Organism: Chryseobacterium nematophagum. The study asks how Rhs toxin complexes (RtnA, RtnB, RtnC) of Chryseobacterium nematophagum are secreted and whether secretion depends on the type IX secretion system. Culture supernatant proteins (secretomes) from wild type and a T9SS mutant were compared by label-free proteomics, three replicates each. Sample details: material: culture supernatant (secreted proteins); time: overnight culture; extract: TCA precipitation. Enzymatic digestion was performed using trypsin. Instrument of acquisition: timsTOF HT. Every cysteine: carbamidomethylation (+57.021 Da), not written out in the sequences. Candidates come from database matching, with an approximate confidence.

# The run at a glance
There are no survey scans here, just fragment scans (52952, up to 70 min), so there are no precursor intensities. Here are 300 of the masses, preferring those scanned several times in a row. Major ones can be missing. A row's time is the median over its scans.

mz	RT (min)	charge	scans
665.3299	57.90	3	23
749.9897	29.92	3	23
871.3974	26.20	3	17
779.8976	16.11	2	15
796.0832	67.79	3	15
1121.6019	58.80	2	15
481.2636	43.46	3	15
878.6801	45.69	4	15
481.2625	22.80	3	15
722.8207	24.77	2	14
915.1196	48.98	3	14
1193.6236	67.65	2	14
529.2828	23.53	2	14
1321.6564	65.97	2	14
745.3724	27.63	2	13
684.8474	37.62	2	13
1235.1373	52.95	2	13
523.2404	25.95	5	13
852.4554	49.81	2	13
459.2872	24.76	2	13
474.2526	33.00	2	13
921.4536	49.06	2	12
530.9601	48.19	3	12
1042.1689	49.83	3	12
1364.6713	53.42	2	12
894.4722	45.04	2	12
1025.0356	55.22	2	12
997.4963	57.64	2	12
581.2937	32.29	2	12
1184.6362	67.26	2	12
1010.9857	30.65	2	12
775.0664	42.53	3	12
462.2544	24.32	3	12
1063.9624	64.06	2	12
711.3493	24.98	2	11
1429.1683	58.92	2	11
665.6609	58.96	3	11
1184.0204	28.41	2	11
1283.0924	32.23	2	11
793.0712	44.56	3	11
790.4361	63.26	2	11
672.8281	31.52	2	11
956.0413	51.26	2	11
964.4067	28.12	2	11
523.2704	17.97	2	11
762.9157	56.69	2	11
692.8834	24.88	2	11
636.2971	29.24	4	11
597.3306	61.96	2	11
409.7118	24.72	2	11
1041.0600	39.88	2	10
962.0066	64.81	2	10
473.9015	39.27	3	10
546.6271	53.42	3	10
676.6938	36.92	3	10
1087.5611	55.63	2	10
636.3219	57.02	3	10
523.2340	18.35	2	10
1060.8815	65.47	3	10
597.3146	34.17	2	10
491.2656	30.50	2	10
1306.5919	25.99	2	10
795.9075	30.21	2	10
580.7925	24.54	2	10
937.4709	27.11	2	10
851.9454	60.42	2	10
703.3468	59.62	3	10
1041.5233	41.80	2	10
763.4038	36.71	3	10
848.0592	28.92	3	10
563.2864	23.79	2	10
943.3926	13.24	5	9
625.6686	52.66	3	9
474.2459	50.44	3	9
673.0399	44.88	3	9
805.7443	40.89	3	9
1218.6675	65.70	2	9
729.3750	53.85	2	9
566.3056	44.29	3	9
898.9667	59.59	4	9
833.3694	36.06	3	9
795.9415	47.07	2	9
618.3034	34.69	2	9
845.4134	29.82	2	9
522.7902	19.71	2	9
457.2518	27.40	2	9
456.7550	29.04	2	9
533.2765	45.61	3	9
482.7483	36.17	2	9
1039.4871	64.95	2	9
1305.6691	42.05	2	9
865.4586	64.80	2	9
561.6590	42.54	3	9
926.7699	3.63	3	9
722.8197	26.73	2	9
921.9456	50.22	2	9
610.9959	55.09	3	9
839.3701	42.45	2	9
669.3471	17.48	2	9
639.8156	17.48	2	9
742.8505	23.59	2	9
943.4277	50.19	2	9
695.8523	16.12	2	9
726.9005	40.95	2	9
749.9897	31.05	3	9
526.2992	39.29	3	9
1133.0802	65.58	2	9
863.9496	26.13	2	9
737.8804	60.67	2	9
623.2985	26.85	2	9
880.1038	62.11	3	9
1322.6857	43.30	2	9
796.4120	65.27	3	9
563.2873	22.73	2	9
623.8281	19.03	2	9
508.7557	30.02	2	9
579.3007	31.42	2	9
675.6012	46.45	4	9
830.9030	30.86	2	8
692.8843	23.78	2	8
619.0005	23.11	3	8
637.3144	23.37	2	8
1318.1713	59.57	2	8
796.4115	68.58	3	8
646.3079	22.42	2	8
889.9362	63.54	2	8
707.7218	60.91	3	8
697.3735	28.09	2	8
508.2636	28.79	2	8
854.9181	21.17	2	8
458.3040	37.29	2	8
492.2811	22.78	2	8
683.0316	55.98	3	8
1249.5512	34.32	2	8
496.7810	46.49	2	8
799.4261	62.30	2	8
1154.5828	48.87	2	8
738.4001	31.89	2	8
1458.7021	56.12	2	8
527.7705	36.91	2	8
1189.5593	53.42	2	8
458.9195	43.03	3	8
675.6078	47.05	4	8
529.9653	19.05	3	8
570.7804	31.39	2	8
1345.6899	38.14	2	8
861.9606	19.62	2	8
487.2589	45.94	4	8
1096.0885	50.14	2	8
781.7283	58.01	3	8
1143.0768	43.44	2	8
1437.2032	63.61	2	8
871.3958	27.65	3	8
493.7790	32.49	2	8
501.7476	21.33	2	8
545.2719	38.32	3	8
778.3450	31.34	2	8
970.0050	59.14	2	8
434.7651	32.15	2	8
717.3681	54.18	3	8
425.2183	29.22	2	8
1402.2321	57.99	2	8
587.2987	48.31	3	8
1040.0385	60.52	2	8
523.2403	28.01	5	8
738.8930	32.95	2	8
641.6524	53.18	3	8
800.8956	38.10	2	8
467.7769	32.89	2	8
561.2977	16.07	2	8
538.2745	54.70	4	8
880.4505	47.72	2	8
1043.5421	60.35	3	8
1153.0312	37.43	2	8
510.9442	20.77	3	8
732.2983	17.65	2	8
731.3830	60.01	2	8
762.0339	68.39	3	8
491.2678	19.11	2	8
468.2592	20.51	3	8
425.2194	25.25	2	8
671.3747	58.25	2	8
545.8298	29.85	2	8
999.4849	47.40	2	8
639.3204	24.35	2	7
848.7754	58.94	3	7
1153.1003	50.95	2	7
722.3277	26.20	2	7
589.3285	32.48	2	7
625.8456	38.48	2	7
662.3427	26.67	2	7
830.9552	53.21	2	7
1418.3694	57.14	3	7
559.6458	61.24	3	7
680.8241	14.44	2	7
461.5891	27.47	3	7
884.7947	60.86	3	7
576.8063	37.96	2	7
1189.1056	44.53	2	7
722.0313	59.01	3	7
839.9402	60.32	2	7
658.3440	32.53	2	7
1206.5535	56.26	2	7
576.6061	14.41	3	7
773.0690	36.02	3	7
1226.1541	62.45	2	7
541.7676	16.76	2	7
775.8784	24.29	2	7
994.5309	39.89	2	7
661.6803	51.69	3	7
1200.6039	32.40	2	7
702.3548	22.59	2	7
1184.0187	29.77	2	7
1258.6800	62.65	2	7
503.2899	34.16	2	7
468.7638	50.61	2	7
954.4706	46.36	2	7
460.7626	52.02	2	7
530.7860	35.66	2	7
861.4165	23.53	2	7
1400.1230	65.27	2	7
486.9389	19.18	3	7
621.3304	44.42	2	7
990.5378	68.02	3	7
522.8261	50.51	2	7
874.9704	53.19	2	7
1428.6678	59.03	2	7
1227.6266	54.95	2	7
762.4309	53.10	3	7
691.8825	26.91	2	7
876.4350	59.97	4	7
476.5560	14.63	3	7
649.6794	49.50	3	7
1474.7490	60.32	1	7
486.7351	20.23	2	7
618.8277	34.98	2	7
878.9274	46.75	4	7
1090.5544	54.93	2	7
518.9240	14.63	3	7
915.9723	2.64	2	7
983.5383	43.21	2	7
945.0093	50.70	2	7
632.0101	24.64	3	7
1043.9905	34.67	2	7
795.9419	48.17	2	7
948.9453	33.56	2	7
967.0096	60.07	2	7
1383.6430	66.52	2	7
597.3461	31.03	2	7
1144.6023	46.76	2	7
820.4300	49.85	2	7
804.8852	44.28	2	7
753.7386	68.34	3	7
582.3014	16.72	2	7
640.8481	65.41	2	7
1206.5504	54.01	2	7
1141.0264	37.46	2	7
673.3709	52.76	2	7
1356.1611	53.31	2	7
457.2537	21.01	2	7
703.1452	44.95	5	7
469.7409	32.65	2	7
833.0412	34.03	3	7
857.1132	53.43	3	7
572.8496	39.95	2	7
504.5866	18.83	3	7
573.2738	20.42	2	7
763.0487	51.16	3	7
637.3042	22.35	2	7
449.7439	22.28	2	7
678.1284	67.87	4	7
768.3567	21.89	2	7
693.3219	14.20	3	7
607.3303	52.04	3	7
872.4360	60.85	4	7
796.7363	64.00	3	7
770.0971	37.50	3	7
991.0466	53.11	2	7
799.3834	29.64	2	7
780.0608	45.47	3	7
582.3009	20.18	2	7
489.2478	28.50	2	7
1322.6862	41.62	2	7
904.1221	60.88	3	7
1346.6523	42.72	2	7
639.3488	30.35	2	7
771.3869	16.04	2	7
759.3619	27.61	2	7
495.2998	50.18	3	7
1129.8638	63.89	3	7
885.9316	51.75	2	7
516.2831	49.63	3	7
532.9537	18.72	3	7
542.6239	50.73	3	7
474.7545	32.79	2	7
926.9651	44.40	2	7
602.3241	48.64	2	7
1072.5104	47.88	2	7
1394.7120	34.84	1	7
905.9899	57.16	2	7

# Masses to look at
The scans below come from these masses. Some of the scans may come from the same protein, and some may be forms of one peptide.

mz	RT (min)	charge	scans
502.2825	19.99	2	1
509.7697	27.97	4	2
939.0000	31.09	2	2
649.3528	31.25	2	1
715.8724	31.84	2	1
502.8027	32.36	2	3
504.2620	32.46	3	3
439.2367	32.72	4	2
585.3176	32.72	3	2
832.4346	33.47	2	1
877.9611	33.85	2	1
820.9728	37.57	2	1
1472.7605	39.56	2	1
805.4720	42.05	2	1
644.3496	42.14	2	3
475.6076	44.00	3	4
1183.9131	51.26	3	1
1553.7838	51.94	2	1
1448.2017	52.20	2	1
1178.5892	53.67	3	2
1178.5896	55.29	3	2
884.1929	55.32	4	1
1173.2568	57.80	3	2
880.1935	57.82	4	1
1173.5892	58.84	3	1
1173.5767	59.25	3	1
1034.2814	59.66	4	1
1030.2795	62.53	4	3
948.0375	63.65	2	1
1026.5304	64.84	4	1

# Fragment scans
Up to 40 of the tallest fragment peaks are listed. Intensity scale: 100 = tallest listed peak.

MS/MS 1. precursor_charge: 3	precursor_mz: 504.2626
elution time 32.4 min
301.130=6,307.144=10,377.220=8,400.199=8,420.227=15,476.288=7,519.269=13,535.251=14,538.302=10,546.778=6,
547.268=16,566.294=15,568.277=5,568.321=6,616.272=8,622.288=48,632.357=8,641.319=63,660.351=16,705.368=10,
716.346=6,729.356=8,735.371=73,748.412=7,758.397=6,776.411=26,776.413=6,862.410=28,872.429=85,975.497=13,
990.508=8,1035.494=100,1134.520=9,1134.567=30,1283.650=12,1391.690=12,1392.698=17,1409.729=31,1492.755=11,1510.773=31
Rank 1: unassigned

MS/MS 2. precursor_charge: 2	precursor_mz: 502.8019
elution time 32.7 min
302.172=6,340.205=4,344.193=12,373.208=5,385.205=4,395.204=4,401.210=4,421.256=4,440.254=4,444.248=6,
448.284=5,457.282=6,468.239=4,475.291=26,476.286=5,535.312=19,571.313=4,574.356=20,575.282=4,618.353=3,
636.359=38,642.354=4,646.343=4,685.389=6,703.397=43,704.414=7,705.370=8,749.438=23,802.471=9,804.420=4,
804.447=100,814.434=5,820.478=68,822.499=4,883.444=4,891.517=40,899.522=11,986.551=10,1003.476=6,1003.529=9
Rank 1: IAAITSLSTK (secure)
From: Elongation factor Ts (tsf, A0A3M7L7Q4)
Explained peaks:
mz,ion
302.172,internal-ITS
373.208,internal-AITS
448.284,y4
535.312,y5
618.353,y6-18
636.359,y6
749.438,y7
802.471,y8-18
820.478,y8
891.517,y9

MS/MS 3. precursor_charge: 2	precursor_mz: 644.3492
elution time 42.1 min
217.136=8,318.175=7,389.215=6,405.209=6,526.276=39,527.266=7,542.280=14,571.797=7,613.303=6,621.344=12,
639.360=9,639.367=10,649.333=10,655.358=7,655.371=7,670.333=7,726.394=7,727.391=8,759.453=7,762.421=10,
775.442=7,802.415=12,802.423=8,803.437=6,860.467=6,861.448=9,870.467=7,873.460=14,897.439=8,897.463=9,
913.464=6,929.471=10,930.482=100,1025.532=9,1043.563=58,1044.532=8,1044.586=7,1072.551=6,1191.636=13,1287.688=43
Rank 1: PFLGAYIHAGNK (secure)
From: Elongation factor Ts (tsf, A0A3M7L7Q4)
Explained peaks:
mz,ion
217.136,a2
318.175,y3
389.215,y4
526.276,y5
621.344,a6
639.360,y6
649.333,b6
762.421,b7
802.423,y7
873.460,y8
913.464,y9-17
930.482,y9
1043.563,y10
1287.688,prec

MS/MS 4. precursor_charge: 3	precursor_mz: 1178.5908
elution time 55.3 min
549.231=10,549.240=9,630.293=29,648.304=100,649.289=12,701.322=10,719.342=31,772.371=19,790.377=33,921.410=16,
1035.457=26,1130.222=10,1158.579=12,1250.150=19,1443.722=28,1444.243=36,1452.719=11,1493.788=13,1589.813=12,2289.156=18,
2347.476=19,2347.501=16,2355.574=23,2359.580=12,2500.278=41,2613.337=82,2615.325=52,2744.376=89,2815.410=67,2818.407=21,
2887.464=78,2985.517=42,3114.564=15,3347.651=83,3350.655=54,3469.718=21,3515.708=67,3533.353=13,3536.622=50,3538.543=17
Rank 1: SVSM[Oxidation]QVAAMNPIALDETAVSQETIDKELEIER (probable)
From: Elongation factor Ts (tsf, A0A3M7L7Q4)
Explained peaks:
mz,ion
549.231,b5
630.293,b6-18
648.304,b6
719.342,b7
772.371,b8-18
790.377,b8
1035.457,b10
1250.150,y22(2+)
1443.722,y26(2+)
1589.813,y13
2289.156,y20
2613.337,y23
2744.376,y24
2815.410,y25
2985.517,y27
3347.651,y30

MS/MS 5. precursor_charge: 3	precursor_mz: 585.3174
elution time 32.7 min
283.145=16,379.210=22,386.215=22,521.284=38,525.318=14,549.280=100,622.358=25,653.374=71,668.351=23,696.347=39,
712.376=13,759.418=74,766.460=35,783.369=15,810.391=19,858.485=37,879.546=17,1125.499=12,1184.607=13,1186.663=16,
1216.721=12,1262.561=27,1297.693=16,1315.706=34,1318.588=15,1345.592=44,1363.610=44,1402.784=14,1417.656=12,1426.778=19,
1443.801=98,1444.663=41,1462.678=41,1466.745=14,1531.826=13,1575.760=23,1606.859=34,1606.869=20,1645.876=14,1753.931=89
Rank 1: FYKENTLVHQSFIK (secure)
From: Elongation factor Ts (tsf, A0A3M7L7Q4)
Explained peaks:
mz,ion
283.145,a2
622.358,y5
759.418,y6
783.369,b6
858.485,y7
1186.663,y10
1297.693,y11-18
1315.706,y11
1426.778,y12-17
1443.801,y12
1606.859,y13
1753.931,prec

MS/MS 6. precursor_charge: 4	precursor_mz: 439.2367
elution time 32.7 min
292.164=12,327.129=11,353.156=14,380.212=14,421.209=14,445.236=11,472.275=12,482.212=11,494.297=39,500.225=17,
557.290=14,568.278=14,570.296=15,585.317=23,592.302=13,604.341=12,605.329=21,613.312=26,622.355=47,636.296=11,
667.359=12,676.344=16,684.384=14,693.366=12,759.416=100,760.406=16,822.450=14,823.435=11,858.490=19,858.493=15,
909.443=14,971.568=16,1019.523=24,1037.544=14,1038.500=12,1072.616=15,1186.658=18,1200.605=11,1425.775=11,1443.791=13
Same neutral mass as scan 5, in a different charge state and at about the same time. The peaks in common include that scan's y5, y6, y7, y10 and y12.
Rank 1: FYKENTLVHQSFIK (secure)
From: Elongation factor Ts (tsf, A0A3M7L7Q4)
Explained peaks:
mz,ion
292.164,internal-YK
353.156,internal-HQS
380.212,y6(2+)
421.209,internal-YKE
494.297,y4
500.225,internal-HQSF
568.278,b4
585.317,y10-17(2+)
604.341,y5-18
605.329,y5-17
622.355,y5
759.416,y6
858.490,y7
971.568,y8
1072.616,y9
1186.658,y10
1425.775,y12-18
1443.791,y12

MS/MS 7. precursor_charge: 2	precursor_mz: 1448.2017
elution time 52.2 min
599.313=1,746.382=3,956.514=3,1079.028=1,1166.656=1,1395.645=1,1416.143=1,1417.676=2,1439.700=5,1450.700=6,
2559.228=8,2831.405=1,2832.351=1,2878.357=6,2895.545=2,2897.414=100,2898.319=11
Rank 1: unidentified

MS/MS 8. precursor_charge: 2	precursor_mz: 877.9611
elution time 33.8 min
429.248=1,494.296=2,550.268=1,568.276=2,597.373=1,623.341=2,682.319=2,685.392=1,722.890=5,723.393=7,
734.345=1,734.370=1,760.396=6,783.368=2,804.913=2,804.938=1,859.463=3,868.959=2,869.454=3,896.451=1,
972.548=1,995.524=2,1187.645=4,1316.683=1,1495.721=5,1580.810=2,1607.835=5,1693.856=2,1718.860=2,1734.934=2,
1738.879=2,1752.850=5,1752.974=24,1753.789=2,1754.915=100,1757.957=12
Relative to scan 5, the neutral mass is about 0.98 Da heavier. The peaks in common include scan 5's b6. Moved by the same mass: scan 5's y5 to 623.341, y6 to 760.396, y7 to 859.463, y10 to 1187.645, y11 to 1316.683.
Rank 1: FYKENTLVHQ[Deamidated]SFIK (secure)
From: Elongation factor Ts (tsf, A0A3M7L7Q4)
Explained peaks:
mz,ion
494.296,y4
550.268,b4-18
568.276,b4
623.341,y5
682.319,b5
722.890,y12(2+)
723.393,y12(2+) isotope
760.396,y6
783.368,b6
804.913,b13(2+)
859.463,y7
868.959,prec-18(2+)
869.454,prec-17(2+)
896.451,b7
972.548,y8
995.524,b8
1187.645,y10
1316.683,y11
1495.721,b12
1607.835,y13
1754.915,prec

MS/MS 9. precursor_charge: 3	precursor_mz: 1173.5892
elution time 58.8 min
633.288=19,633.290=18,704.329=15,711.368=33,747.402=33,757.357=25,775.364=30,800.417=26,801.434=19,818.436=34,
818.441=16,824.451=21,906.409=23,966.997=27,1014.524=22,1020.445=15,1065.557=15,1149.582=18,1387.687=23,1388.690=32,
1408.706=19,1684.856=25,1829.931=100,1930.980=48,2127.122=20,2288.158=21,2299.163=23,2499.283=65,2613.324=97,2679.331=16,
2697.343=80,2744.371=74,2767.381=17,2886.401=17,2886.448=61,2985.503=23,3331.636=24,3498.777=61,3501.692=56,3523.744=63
Against scan 4, this peptide measures about 15.00 Da lighter. The peaks in common include that scan's y23, y24 and y27. Moved by the same mass: scan 4's b6 to 633.290, b7 to 704.329, b8 to 775.364, b10 to 1020.445.
Rank 1: SVSMQ[Deamidated]VAAMNPIALDETAVSQETIDKELEIER (uncertain)
From: Elongation factor Ts (tsf, A0A3M7L7Q4), if the peptide is right
Explained peaks:
mz,ion
633.290,b6
704.329,b7
757.357,b8-18
775.364,b8
906.409,b9
1020.445,b10
2499.283,y22
2613.324,y23
2744.371,y24
2886.448,y26
2985.503,y27

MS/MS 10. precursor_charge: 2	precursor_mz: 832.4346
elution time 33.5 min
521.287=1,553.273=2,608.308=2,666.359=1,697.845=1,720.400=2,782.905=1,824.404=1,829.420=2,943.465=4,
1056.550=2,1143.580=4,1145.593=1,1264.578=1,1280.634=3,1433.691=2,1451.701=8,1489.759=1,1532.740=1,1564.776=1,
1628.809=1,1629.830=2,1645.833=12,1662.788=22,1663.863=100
Rank 1: VIGNHSINYLGGYTR (secure)
From: RHS repeat-associated core domain-containing protein (D1632_15395, A0A3M7L9P9)
Explained peaks:
mz,ion
521.287,b5
553.273,y5
608.308,b6
666.359,y6
697.845,y12(2+)
782.905,y14(2+)
829.420,y7
943.465,y8
1056.550,y9
1143.580,y10
1280.634,y11
1433.691,y13-18
1451.701,y13
1489.759,b14
1564.776,y14
1663.863,prec

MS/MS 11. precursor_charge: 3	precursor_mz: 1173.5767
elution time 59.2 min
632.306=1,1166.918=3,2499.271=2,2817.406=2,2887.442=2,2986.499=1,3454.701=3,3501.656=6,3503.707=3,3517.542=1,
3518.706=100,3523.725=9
Rank 1: SVSMQVAAMN[Deamidated]PIALDETAVSQETIDKELEIER (outside chance); else SVSMQVAAMNPIALDETAVSQ[Deamidated]ETIDKELEIER (outside chance)
From: Elongation factor Ts (tsf, A0A3M7L7Q4), if the peptide is right
Explained peaks, assuming the first:
mz,ion
632.306,b6
2499.271,y22
2887.442,y26
2986.499,y27
3518.706,prec

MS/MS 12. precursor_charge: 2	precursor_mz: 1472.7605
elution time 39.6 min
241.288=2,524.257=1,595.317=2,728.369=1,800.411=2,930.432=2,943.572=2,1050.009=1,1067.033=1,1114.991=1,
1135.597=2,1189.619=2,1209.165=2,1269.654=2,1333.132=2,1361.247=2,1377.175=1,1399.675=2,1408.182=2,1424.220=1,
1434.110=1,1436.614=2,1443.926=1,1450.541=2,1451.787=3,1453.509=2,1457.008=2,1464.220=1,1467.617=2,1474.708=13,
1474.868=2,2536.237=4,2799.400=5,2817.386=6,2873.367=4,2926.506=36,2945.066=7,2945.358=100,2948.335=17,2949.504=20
Rank 1: FYKENTLVHQSFIKDANQSVADYVK (uncertain); else KFM[Oxidation]NNRLTVSVFANDIFNGQVMQVR (outside chance)
From: Elongation factor Ts (tsf, A0A3M7L7Q4), if the peptide is right
Explained peaks, assuming the first:
mz,ion
595.317,y5
1399.675,b24(2+)
1464.220,prec-17(2+)
2536.237,b22

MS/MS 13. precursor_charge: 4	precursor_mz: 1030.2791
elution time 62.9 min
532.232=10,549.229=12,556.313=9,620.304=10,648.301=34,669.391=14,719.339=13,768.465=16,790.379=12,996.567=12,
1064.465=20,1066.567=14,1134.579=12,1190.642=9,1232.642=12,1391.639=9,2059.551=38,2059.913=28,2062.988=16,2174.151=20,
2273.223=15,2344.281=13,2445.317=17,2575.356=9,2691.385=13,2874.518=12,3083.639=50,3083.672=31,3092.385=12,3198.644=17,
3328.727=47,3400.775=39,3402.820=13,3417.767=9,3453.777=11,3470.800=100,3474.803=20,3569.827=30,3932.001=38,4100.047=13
Against scan 4, the neutral mass is about 584.34 Da heavier. Recurring here: that scan's b5, b6, b7 and b8. Moved by the same mass: scan 4's y13 to 2174.151 (y18 here), y24 to 3328.727 (y29 here), y27 to 3569.827 (y32 here), y30 to 3932.001 (y35 here).
Rank 1: SVSM[Oxidation]QVAAMNPIALDETAVSQETIDKELEIERELLTK (probable)
From: Elongation factor Ts (tsf, A0A3M7L7Q4)
Explained peaks:
mz,ion
549.229,b5
620.304,a6
648.301,b6
719.339,b7
790.379,b8
1066.567,y28(3+)
1190.642,y32(3+)
2059.551,prec(2+)
2174.151,y18
2273.223,y19
2344.281,y20
2445.317,y21
3083.639,y27
3328.727,y29
3453.777,y31-17
3470.800,y31
3569.827,y32
3932.001,y35

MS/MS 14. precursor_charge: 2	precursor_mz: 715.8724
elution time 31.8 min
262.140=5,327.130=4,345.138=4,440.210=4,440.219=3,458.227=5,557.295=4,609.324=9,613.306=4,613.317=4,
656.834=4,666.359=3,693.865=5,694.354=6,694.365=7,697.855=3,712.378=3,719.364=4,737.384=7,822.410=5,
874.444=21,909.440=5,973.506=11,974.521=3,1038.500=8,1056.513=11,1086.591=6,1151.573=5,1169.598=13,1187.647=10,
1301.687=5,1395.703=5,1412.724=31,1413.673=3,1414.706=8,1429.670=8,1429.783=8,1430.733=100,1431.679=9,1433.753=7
Rank 1: ENTLVHQSFIKD (secure)
From: Elongation factor Ts (tsf, A0A3M7L7Q4)
Explained peaks:
mz,ion
262.140,y2
327.130,b3-18
345.138,b3
440.210,b4-18
458.227,b4
557.295,b5
609.324,y5
666.359,a6
694.354,b6
719.364,y6-18
737.384,y6
822.410,b7
874.444,y7
909.440,b8
973.506,y8
1038.500,b9-18
1056.513,b9
1086.591,y9
1151.573,b10-18
1169.598,b10
1187.647,y10
1301.687,y11
1430.733,prec

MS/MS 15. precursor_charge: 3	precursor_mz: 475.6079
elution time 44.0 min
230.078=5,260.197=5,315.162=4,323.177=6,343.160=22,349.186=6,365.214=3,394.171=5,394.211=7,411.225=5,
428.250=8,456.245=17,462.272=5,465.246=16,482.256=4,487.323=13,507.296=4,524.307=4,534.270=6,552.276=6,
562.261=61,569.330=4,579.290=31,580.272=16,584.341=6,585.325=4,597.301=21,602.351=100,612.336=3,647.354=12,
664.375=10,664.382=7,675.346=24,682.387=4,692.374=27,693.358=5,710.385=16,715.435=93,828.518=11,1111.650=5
Rank 1: EGKPANIIDNILK (secure)
From: Elongation factor Ts (tsf, A0A3M7L7Q4)
Explained peaks:
mz,ion
230.078,internal-DN
260.197,y2
315.162,b3
343.160,internal-IDN
394.211,b4-18
456.245,internal-NIID
465.246,b5-18
487.323,y4
579.290,b6-18
580.272,b6-17
584.341,y5-18
585.325,y5-17
597.301,b6
602.351,y5
682.387,a7
692.374,b7-18
693.358,b7-17
710.385,b7
715.435,y6
828.518,y7

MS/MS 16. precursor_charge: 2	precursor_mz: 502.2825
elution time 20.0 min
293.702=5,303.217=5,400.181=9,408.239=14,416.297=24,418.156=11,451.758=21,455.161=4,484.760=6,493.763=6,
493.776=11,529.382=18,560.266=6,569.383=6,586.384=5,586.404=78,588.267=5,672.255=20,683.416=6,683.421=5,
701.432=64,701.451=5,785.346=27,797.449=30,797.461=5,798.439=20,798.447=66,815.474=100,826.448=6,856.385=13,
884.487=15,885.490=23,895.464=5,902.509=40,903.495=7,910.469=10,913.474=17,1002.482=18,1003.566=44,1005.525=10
Rank 1: TSNDGILKR (secure)
From: RHS repeat-associated core domain-containing protein (D1632_15395, A0A3M7L9P9)
Explained peaks:
mz,ion
293.702,y5(2+)
303.217,y2
400.181,internal-NDGI
408.239,y7(2+)
416.297,y3
418.156,b4
451.758,y8(2+)
493.763,prec-17(2+)
529.382,y4
560.266,a6
569.383,y5-17
586.404,y5
588.267,b6
683.421,y6-18
701.432,y6
797.461,y7-18
798.447,y7-17
815.474,y7
884.487,y8-18
885.490,y8-17
902.509,y8

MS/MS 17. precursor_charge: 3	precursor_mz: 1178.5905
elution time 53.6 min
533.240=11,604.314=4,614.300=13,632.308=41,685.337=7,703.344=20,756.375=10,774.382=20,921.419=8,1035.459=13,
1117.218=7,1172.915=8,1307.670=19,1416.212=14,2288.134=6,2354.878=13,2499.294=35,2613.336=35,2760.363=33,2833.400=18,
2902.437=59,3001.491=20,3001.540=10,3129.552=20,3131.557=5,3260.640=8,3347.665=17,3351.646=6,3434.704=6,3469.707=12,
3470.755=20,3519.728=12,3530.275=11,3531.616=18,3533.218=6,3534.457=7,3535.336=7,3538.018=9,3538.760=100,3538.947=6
The same precursor as scan 4, but 2 min earlier. A modification may sit on another residue here, which would move the fragments between the two sites. Shared peaks include that scan's b10, y23 and y30.
Rank 1: SVSMQVAAM[Oxidation]NPIALDETAVSQETIDKELEIER (probable)
From: Elongation factor Ts (tsf, A0A3M7L7Q4)
Explained peaks:
mz,ion
533.240,b5
604.314,a6
614.300,b6-18
632.308,b6
685.337,b7-18
703.344,b7
756.375,b8-18
774.382,b8
921.419,b9
1035.459,b10
1172.915,prec-17(3+)
1416.212,y25(2+)
2499.294,y22
2613.336,y23
2760.363,y24
2902.437,y26
3001.491,y27
3129.552,y28
3260.640,y29
3347.665,y30

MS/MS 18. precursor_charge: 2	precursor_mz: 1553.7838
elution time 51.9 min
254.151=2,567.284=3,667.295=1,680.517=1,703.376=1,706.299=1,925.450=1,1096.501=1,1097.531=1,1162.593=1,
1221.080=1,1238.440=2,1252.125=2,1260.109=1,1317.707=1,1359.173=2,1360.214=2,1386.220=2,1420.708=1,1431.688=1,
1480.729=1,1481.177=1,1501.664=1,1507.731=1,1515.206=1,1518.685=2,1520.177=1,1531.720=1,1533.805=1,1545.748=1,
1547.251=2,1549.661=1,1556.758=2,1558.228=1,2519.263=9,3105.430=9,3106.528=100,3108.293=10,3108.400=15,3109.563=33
Rank 1: DYLPVPQSSTGNGAIVSNPLGNASSIYGAEK (uncertain)
From: RHS repeat-associated core domain-containing protein (D1632_15395, A0A3M7L9P9), if the peptide is right
Explained peaks:
mz,ion
567.284,y5
925.450,y9
1260.109,y26(2+)
1420.708,y14
1507.731,y15
2519.263,y26
3106.528,prec

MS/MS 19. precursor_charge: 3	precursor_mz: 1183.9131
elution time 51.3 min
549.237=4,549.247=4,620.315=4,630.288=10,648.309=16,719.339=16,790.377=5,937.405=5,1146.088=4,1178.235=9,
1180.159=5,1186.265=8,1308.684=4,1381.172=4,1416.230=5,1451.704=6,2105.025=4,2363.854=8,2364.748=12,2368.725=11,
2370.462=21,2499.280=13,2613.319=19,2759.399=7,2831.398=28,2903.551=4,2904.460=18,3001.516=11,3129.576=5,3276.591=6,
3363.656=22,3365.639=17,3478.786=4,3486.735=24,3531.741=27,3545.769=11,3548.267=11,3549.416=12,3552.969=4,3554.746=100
Against scan 4, the neutral mass is about 15.97 Da heavier. The peaks in common include scan 4's b5, b6, b7, b8 and y23. Shifted by that mass, divided by the ion's charge: scan 4's y25 to 2831.398, y26(2+) to 1451.704, y27 to 3001.516, y30 to 3363.656.
Rank 1: SVSM[Oxidation]QVAAM[Oxidation]NPIALDETAVSQETIDKELEIER (probable)
From: Elongation factor Ts (tsf, A0A3M7L7Q4)
Explained peaks:
mz,ion
549.237,b5
630.288,b6-18
648.309,b6
719.339,b7
790.377,b8
937.405,b9
1178.235,prec-17(3+)
1416.230,y25(2+)
1451.704,y26(2+)
2105.025,y18
2499.280,y22
2613.319,y23
2831.398,y25
3001.516,y27
3129.576,y28
3276.591,y29
3363.656,y30

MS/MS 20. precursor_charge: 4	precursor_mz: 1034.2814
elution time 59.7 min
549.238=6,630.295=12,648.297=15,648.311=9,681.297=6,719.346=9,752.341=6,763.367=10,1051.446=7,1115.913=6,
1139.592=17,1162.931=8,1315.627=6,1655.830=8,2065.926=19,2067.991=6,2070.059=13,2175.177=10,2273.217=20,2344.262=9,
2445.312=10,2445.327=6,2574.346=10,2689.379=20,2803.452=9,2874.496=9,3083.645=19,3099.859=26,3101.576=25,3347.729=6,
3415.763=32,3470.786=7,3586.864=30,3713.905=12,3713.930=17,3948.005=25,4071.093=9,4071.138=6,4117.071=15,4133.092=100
Compared with scan 13, the neutral mass is about 16.01 Da heavier. Recurring here: scan 13's b5, b6, b7, y19, y20, y21 and y27. Moved by the same mass: scan 13's y35 to 3948.005.
Rank 1: SVSM[Oxidation]QVAAM[Oxidation]NPIALDETAVSQETIDKELEIERELLTK (probable)
From: Elongation factor Ts (tsf, A0A3M7L7Q4)
Explained peaks:
mz,ion
549.238,b5
630.295,b6-18
648.297,b6
719.346,b7
1051.446,b10
1162.931,y31(3+)
1315.627,b13-17
2070.059,y17-17
2273.217,y19
2344.262,y20
2445.312,y21
2574.346,y22
2689.379,y23
3083.645,y27
3415.763,y30
3713.905,y33
3948.005,y35

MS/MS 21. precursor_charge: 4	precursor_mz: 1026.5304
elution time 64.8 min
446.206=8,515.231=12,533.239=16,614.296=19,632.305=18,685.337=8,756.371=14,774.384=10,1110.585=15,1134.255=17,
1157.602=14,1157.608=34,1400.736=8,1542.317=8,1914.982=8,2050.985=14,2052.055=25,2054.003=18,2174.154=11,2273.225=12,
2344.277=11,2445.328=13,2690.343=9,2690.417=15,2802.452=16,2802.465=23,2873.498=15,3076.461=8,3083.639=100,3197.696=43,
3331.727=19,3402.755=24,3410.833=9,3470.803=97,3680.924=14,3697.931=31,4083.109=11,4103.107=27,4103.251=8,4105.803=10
Rank 1: SVSMQVAAMNPIALDETAVSQETIDKELEIERELLTK with an M+1 precursor (favoured); else SVSMQVAAMN[Deamidated]PIALDETAVSQETIDKELEIERELLTK (outside chance)
From: Elongation factor Ts (tsf, A0A3M7L7Q4)
Explained peaks, assuming the first:
mz,ion
446.206,internal-VSMQ
515.231,b5-18
533.239,b5
614.296,b6-18
632.305,b6
685.337,b7-18
756.371,b8-18
774.384,b8
1157.602,y31(3+)
1542.317,y27(2+)
1914.982,y34(2+)
2174.154,y18
2273.225,y19
2344.277,y20
2445.328,y21
2802.465,y24
2873.498,y25
3083.639,y27
3197.696,y28
3470.803,y31
3680.924,y33-17
3697.931,y33

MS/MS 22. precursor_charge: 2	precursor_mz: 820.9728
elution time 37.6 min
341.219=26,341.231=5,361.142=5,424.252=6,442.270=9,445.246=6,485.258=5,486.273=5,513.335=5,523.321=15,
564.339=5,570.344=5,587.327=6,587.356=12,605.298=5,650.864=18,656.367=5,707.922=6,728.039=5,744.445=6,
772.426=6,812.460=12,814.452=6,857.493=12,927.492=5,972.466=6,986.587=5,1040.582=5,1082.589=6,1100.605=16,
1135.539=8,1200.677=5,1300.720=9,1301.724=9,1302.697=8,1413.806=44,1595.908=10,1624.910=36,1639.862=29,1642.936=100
Rank 1: NLITVDKNGVVNLNK (secure)
From: Glycoside hydrolase family 88 protein (D1632_05855, A0A3M7L9C7)
Explained peaks:
mz,ion
341.219,b3
424.252,b4-18
442.270,b4
523.321,b5-18
587.356,y5
650.864,y12(2+)
656.367,b6
812.460,prec-17(2+)
857.493,y8
1082.589,y10-18
1100.605,y10
1300.720,y12
1301.724,y12 isotope
1413.806,y13

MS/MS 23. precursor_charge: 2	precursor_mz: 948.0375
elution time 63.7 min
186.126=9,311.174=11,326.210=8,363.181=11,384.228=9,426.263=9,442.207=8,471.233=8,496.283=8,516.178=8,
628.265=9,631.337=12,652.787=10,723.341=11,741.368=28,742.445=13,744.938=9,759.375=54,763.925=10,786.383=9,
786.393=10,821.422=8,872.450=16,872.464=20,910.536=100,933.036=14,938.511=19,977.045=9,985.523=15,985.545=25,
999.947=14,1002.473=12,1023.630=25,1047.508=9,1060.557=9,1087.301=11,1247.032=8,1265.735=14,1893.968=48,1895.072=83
Rank 1: IGSIMQELLPAGSILGAPK (probable)
From: Aminodeoxychorismate synthase component I (D1631_03880, A0A3M7TDK6)
Explained peaks:
mz,ion
741.368,b7-18
742.445,y8
759.375,b7
872.450,b8
910.536,y10
985.545,b9
1023.630,y11
1265.735,y13
1895.072,prec

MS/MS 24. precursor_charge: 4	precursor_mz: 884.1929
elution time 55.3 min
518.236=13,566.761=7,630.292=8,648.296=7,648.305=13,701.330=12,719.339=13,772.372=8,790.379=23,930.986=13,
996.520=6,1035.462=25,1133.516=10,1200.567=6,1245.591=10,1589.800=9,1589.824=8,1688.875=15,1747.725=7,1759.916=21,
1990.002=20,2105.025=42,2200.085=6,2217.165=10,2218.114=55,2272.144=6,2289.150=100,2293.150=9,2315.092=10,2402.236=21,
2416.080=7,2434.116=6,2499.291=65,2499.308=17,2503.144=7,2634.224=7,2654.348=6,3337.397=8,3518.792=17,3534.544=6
Same neutral mass as scan 4, in a different charge state and at about the same time. The peaks in common include scan 4's b6, b7, b8, b10, y13 and y20.
Rank 1: SVSM[Oxidation]QVAAMNPIALDETAVSQETIDKELEIER (probable)
From: Elongation factor Ts (tsf, A0A3M7L7Q4)
Explained peaks:
mz,ion
630.292,b6-18
648.305,b6
701.330,b7-18
719.339,b7
772.372,b8-18
790.379,b8
930.986,y16(2+)
1035.462,b10
1245.591,b12
1589.800,y13
1688.875,y14
1759.916,y15
1990.002,y17
2105.025,y18
2200.085,y19-18
2218.114,y19
2272.144,y20-17
2289.150,y20
2402.236,y21
2499.291,y22

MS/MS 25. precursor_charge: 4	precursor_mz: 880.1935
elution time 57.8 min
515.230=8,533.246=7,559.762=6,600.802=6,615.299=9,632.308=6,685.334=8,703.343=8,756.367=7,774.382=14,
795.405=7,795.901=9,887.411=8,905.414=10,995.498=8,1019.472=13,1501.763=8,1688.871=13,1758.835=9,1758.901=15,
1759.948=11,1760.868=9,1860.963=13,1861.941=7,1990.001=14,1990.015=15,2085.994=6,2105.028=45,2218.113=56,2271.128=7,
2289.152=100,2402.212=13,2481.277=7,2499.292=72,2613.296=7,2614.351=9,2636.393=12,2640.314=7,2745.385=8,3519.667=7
Relative to scan 24, this peptide measures about 16.00 Da lighter. Recurring here: that scan's y14, y17, y18, y19, y20, y21 and y22. Shifted by that mass: scan 24's b6 to 632.308, b7 to 703.343, b8 to 774.382, b10 to 1019.472.
Rank 1: SVSMQVAAMNPIALDETAVSQETIDKELEIER (probable)
From: Elongation factor Ts (tsf, A0A3M7L7Q4)
Explained peaks:
mz,ion
515.230,b5-18
533.246,b5
632.308,b6
685.334,b7-18
703.343,b7
756.367,b8-18
774.382,b8
795.405,y13(2+)
795.901,y13(2+) isotope
887.411,b9-18
905.414,b9
995.498,y17(2+)
1019.472,b10
1688.871,y14
1758.835,b17
1860.963,y16
1990.001,y17
2105.028,y18
2218.113,y19
2271.128,y20-18
2289.152,y20
2402.212,y21
2481.277,y22-18
2499.292,y22
2613.296,y23

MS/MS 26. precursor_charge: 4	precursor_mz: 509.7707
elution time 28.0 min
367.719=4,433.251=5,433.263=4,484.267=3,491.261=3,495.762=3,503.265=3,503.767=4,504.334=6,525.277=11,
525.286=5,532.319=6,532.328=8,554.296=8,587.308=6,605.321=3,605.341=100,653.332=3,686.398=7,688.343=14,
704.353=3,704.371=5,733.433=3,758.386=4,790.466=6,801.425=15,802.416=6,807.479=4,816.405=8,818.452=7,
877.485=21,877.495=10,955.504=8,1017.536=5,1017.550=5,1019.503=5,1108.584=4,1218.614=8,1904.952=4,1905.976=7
Rank 1: IYRVPGDQTESGKPYIGR (secure)
From: RHS repeat-associated core domain-containing protein (D1632_15395, A0A3M7L9P9)
Explained peaks:
mz,ion
433.251,b3
491.261,y4-17
503.767,y9(2+)
532.328,b4
554.296,y10(2+)
587.308,y16(3+)
605.341,y5
686.398,b6
704.353,y13(2+)
733.433,y6
790.466,y7
801.425,b7
802.416,y15(2+)
877.485,y8
1218.614,y11-17
1904.952,y17-18
1905.976,y17-17

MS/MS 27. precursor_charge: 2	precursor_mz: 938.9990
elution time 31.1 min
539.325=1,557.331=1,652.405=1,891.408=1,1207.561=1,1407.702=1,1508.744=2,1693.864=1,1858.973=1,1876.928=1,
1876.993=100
Rank 1: IAAITSLSTKTEGADEAAK (probable)
From: Elongation factor Ts (tsf, A0A3M7L7Q4)
Explained peaks:
mz,ion
539.325,b6-18
557.331,b6
652.405,b7-18
891.408,y9
1407.702,y14
1508.744,y15
1876.993,prec

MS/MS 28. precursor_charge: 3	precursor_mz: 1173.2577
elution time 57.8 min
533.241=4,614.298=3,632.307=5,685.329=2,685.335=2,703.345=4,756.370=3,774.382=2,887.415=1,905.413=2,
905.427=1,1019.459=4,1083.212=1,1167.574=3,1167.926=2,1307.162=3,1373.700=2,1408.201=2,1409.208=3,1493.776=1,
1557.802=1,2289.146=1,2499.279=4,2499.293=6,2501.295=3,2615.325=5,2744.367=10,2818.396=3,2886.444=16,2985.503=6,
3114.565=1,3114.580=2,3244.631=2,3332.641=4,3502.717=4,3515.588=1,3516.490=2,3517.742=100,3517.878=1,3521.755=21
Same neutral mass as scan 25, at another charge and at about the same time. Recurring here: scan 25's b5, b6, b7, b8, b9, b10, y20 and y22.
Rank 1: SVSMQVAAMNPIALDETAVSQETIDKELEIER (probable)
From: Elongation factor Ts (tsf, A0A3M7L7Q4)
Explained peaks:
mz,ion
533.241,b5
614.298,b6-18
632.307,b6
685.335,b7-18
703.345,b7
756.370,b8-18
774.382,b8
887.415,b9-18
905.427,b9
1019.459,b10
1167.574,prec-17(3+)
1307.162,y23(2+)
1408.201,y25(2+)
2289.146,y20
2499.279,y22
2744.367,y24
2886.444,y26
2985.503,y27
3244.631,y29
3517.742,prec

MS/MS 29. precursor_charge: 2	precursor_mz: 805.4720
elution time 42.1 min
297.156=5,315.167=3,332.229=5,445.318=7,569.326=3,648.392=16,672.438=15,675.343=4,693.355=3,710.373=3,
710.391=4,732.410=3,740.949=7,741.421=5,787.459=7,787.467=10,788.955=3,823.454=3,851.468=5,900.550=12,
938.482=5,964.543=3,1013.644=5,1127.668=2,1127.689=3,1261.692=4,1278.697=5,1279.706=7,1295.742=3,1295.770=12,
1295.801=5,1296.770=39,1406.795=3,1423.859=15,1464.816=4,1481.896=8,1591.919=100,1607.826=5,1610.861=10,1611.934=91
Compared with scan 15, the neutral mass is about 185.13 Da heavier. The peaks in common include that scan's b3 and b7. Shifted by that mass: scan 15's y2 to 445.318 (y4 here), y4 to 672.438 (y6 here), y5 to 787.467 (y7 here), y6 to 900.550 (y8 here), y7 to 1013.644 (y9 here).
Rank 1: EGKPANIIDNILKGK (secure)
From: Elongation factor Ts (tsf, A0A3M7L7Q4)
Explained peaks:
mz,ion
297.156,b3-18
315.167,b3
332.229,y3
445.318,y4
648.392,y12(2+)
672.438,y6
693.355,b7-17
710.391,b7
732.410,b14(2+)
740.949,y14(2+)
787.467,y7
823.454,b8
900.550,y8
938.482,b9
1013.644,y9
1127.668,y10
1261.692,b12-17
1278.697,b12
1279.706,b12 isotope
1295.770,y12
1406.795,b13
1423.859,y13

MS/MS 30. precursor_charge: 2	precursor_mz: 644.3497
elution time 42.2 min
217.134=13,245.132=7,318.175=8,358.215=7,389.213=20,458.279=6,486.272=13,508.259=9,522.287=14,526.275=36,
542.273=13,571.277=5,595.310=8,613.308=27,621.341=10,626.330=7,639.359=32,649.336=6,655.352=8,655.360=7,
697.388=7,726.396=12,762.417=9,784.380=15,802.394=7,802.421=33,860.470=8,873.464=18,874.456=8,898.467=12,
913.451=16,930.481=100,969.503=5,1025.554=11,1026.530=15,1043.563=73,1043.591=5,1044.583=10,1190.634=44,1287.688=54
The same precursor as scan 3 and at about the same time. Shared peaks include scan 3's y3, y4, y5, y6, y7, y8, y9 and y10.
Rank 1: PFLGAYIHAGNK (secure)
From: Elongation factor Ts (tsf, A0A3M7L7Q4)
Explained peaks:
mz,ion
217.134,a2
245.132,b2
318.175,y3
358.215,b3
389.213,y4
458.279,a5
486.272,b5
522.287,y10(2+)
526.275,y5
621.341,a6
639.359,y6
649.336,b6
762.417,b7
802.421,y7
873.464,y8
913.451,y9-17
930.481,y9
1026.530,y10-17
1043.563,y10
1190.634,y11
1287.688,prec

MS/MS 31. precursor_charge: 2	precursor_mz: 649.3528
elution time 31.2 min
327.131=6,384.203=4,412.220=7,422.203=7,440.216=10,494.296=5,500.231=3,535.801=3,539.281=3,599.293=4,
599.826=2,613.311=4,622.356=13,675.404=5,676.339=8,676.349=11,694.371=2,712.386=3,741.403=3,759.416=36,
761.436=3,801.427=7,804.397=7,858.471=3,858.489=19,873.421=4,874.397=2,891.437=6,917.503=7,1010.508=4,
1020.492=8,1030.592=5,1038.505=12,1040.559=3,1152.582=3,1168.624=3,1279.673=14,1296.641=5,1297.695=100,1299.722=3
Against scan 6, the neutral mass is about 456.23 Da lighter. The peaks in common include that scan's y4, y5, y6 and y7.
Rank 1: ENT[Dehydrated]LVHQSFIK (uncertain); else E[Dehydrated]NTLVHQSFIK (outside chance)
From: Elongation factor Ts (tsf, A0A3M7L7Q4)
Explained peaks, assuming the first:
mz,ion
327.131,b3
412.220,a4
422.203,b4-18
440.216,b4
494.296,y4
539.281,b5
622.356,y5
676.339,b6
741.403,y6-18
759.416,y6
804.397,b7
858.489,y7
873.421,b8-18
874.397,b8-17
891.437,b8
1010.508,a9
1020.492,b9-18
1038.505,b9
1168.624,y10
1297.695,prec

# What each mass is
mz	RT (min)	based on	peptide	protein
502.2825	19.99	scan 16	TSNDGILKR	RHS repeat-associated core domain-containing protein (A0A3M7L9P9)
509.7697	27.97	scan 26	IYRVPGDQTESGKPYIGR	RHS repeat-associated core domain-containing protein (A0A3M7L9P9)
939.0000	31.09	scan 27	IAAITSLSTKTEGADEAAK	tsf
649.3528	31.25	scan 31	ENT[Dehydrated]LVHQSFIK (site uncertain)	tsf
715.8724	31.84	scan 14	ENTLVHQSFIKD	tsf
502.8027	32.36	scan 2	IAAITSLSTK	tsf
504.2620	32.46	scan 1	unassigned	-
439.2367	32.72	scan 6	FYKENTLVHQSFIK	tsf
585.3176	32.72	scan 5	FYKENTLVHQSFIK	tsf
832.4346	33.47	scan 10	VIGNHSINYLGGYTR	RHS repeat-associated core domain-containing protein (A0A3M7L9P9)
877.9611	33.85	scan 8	FYKENTLVHQ[Deamidated]SFIK	tsf
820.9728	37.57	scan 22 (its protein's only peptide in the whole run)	NLITVDKNGVVNLNK	Glycoside hydrolase family 88 protein (A0A3M7L9C7) (rests on one peptide)
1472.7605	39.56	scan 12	FYKENTLVHQSFIKDANQSVADYVK (uncertain)	tsf, if the peptide is right
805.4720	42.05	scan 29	EGKPANIIDNILKGK	tsf
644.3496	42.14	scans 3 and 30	PFLGAYIHAGNK	tsf
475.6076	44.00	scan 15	EGKPANIIDNILK	tsf
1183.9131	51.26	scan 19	SVSM[Oxidation]QVAAM[Oxidation]NPIALDETAVSQETIDKELEIER	tsf
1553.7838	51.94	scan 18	DYLPVPQSSTGNGAIVSNPLGNASSIYGAEK (uncertain)	RHS repeat-associated core domain-containing protein (A0A3M7L9P9), if the peptide is right
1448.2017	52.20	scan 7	unassigned	-
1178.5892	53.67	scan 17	SVSMQVAAM[Oxidation]NPIALDETAVSQETIDKELEIER	tsf
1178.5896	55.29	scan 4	SVSM[Oxidation]QVAAMNPIALDETAVSQETIDKELEIER	tsf
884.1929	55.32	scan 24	SVSM[Oxidation]QVAAMNPIALDETAVSQETIDKELEIER	tsf
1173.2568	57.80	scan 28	SVSMQVAAMNPIALDETAVSQETIDKELEIER	tsf
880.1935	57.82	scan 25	SVSMQVAAMNPIALDETAVSQETIDKELEIER	tsf
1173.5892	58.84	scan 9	SVSMQ[Deamidated]VAAMNPIALDETAVSQETIDKELEIER (uncertain)	tsf, if the peptide is right
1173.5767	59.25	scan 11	SVSMQVAAMN[Deamidated]PIALDETAVSQETIDKELEIER (only a guess)	tsf, if the peptide is right
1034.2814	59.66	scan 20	SVSM[Oxidation]QVAAM[Oxidation]NPIALDETAVSQETIDKELEIERELLTK	tsf
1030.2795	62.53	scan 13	SVSM[Oxidation]QVAAMNPIALDETAVSQETIDKELEIERELLTK	tsf
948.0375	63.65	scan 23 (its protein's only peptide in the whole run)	IGSIMQELLPAGSILGAPK	Aminodeoxychorismate synthase component I (A0A3M7TDK6) (rests on one peptide)
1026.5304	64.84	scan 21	SVSMQVAAMNPIALDETAVSQETIDKELEIERELLTK with an M+1 precursor (uncertain)	tsf

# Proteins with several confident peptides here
- Scans 2, 3, 4, 5, 6, 8, 13, 14, 15, 17, 19, 20, 21, 24, 25, 27, 28, 29, 30 and 31: 10 peptides of Elongation factor Ts (tsf, A0A3M7L7Q4). These scans cover residues 147-229 and 233-247 of its 273 residues. Scans 9, 11 and 12 may belong here too.
- Scans 10, 16 and 26: 3 peptides of RHS repeat-associated core domain-containing protein (D1632_15395, A0A3M7L9P9). These scans cover residues 441-455, 593-601 and 1001-1018 of its 1097 residues. Scan 18 may belong here too.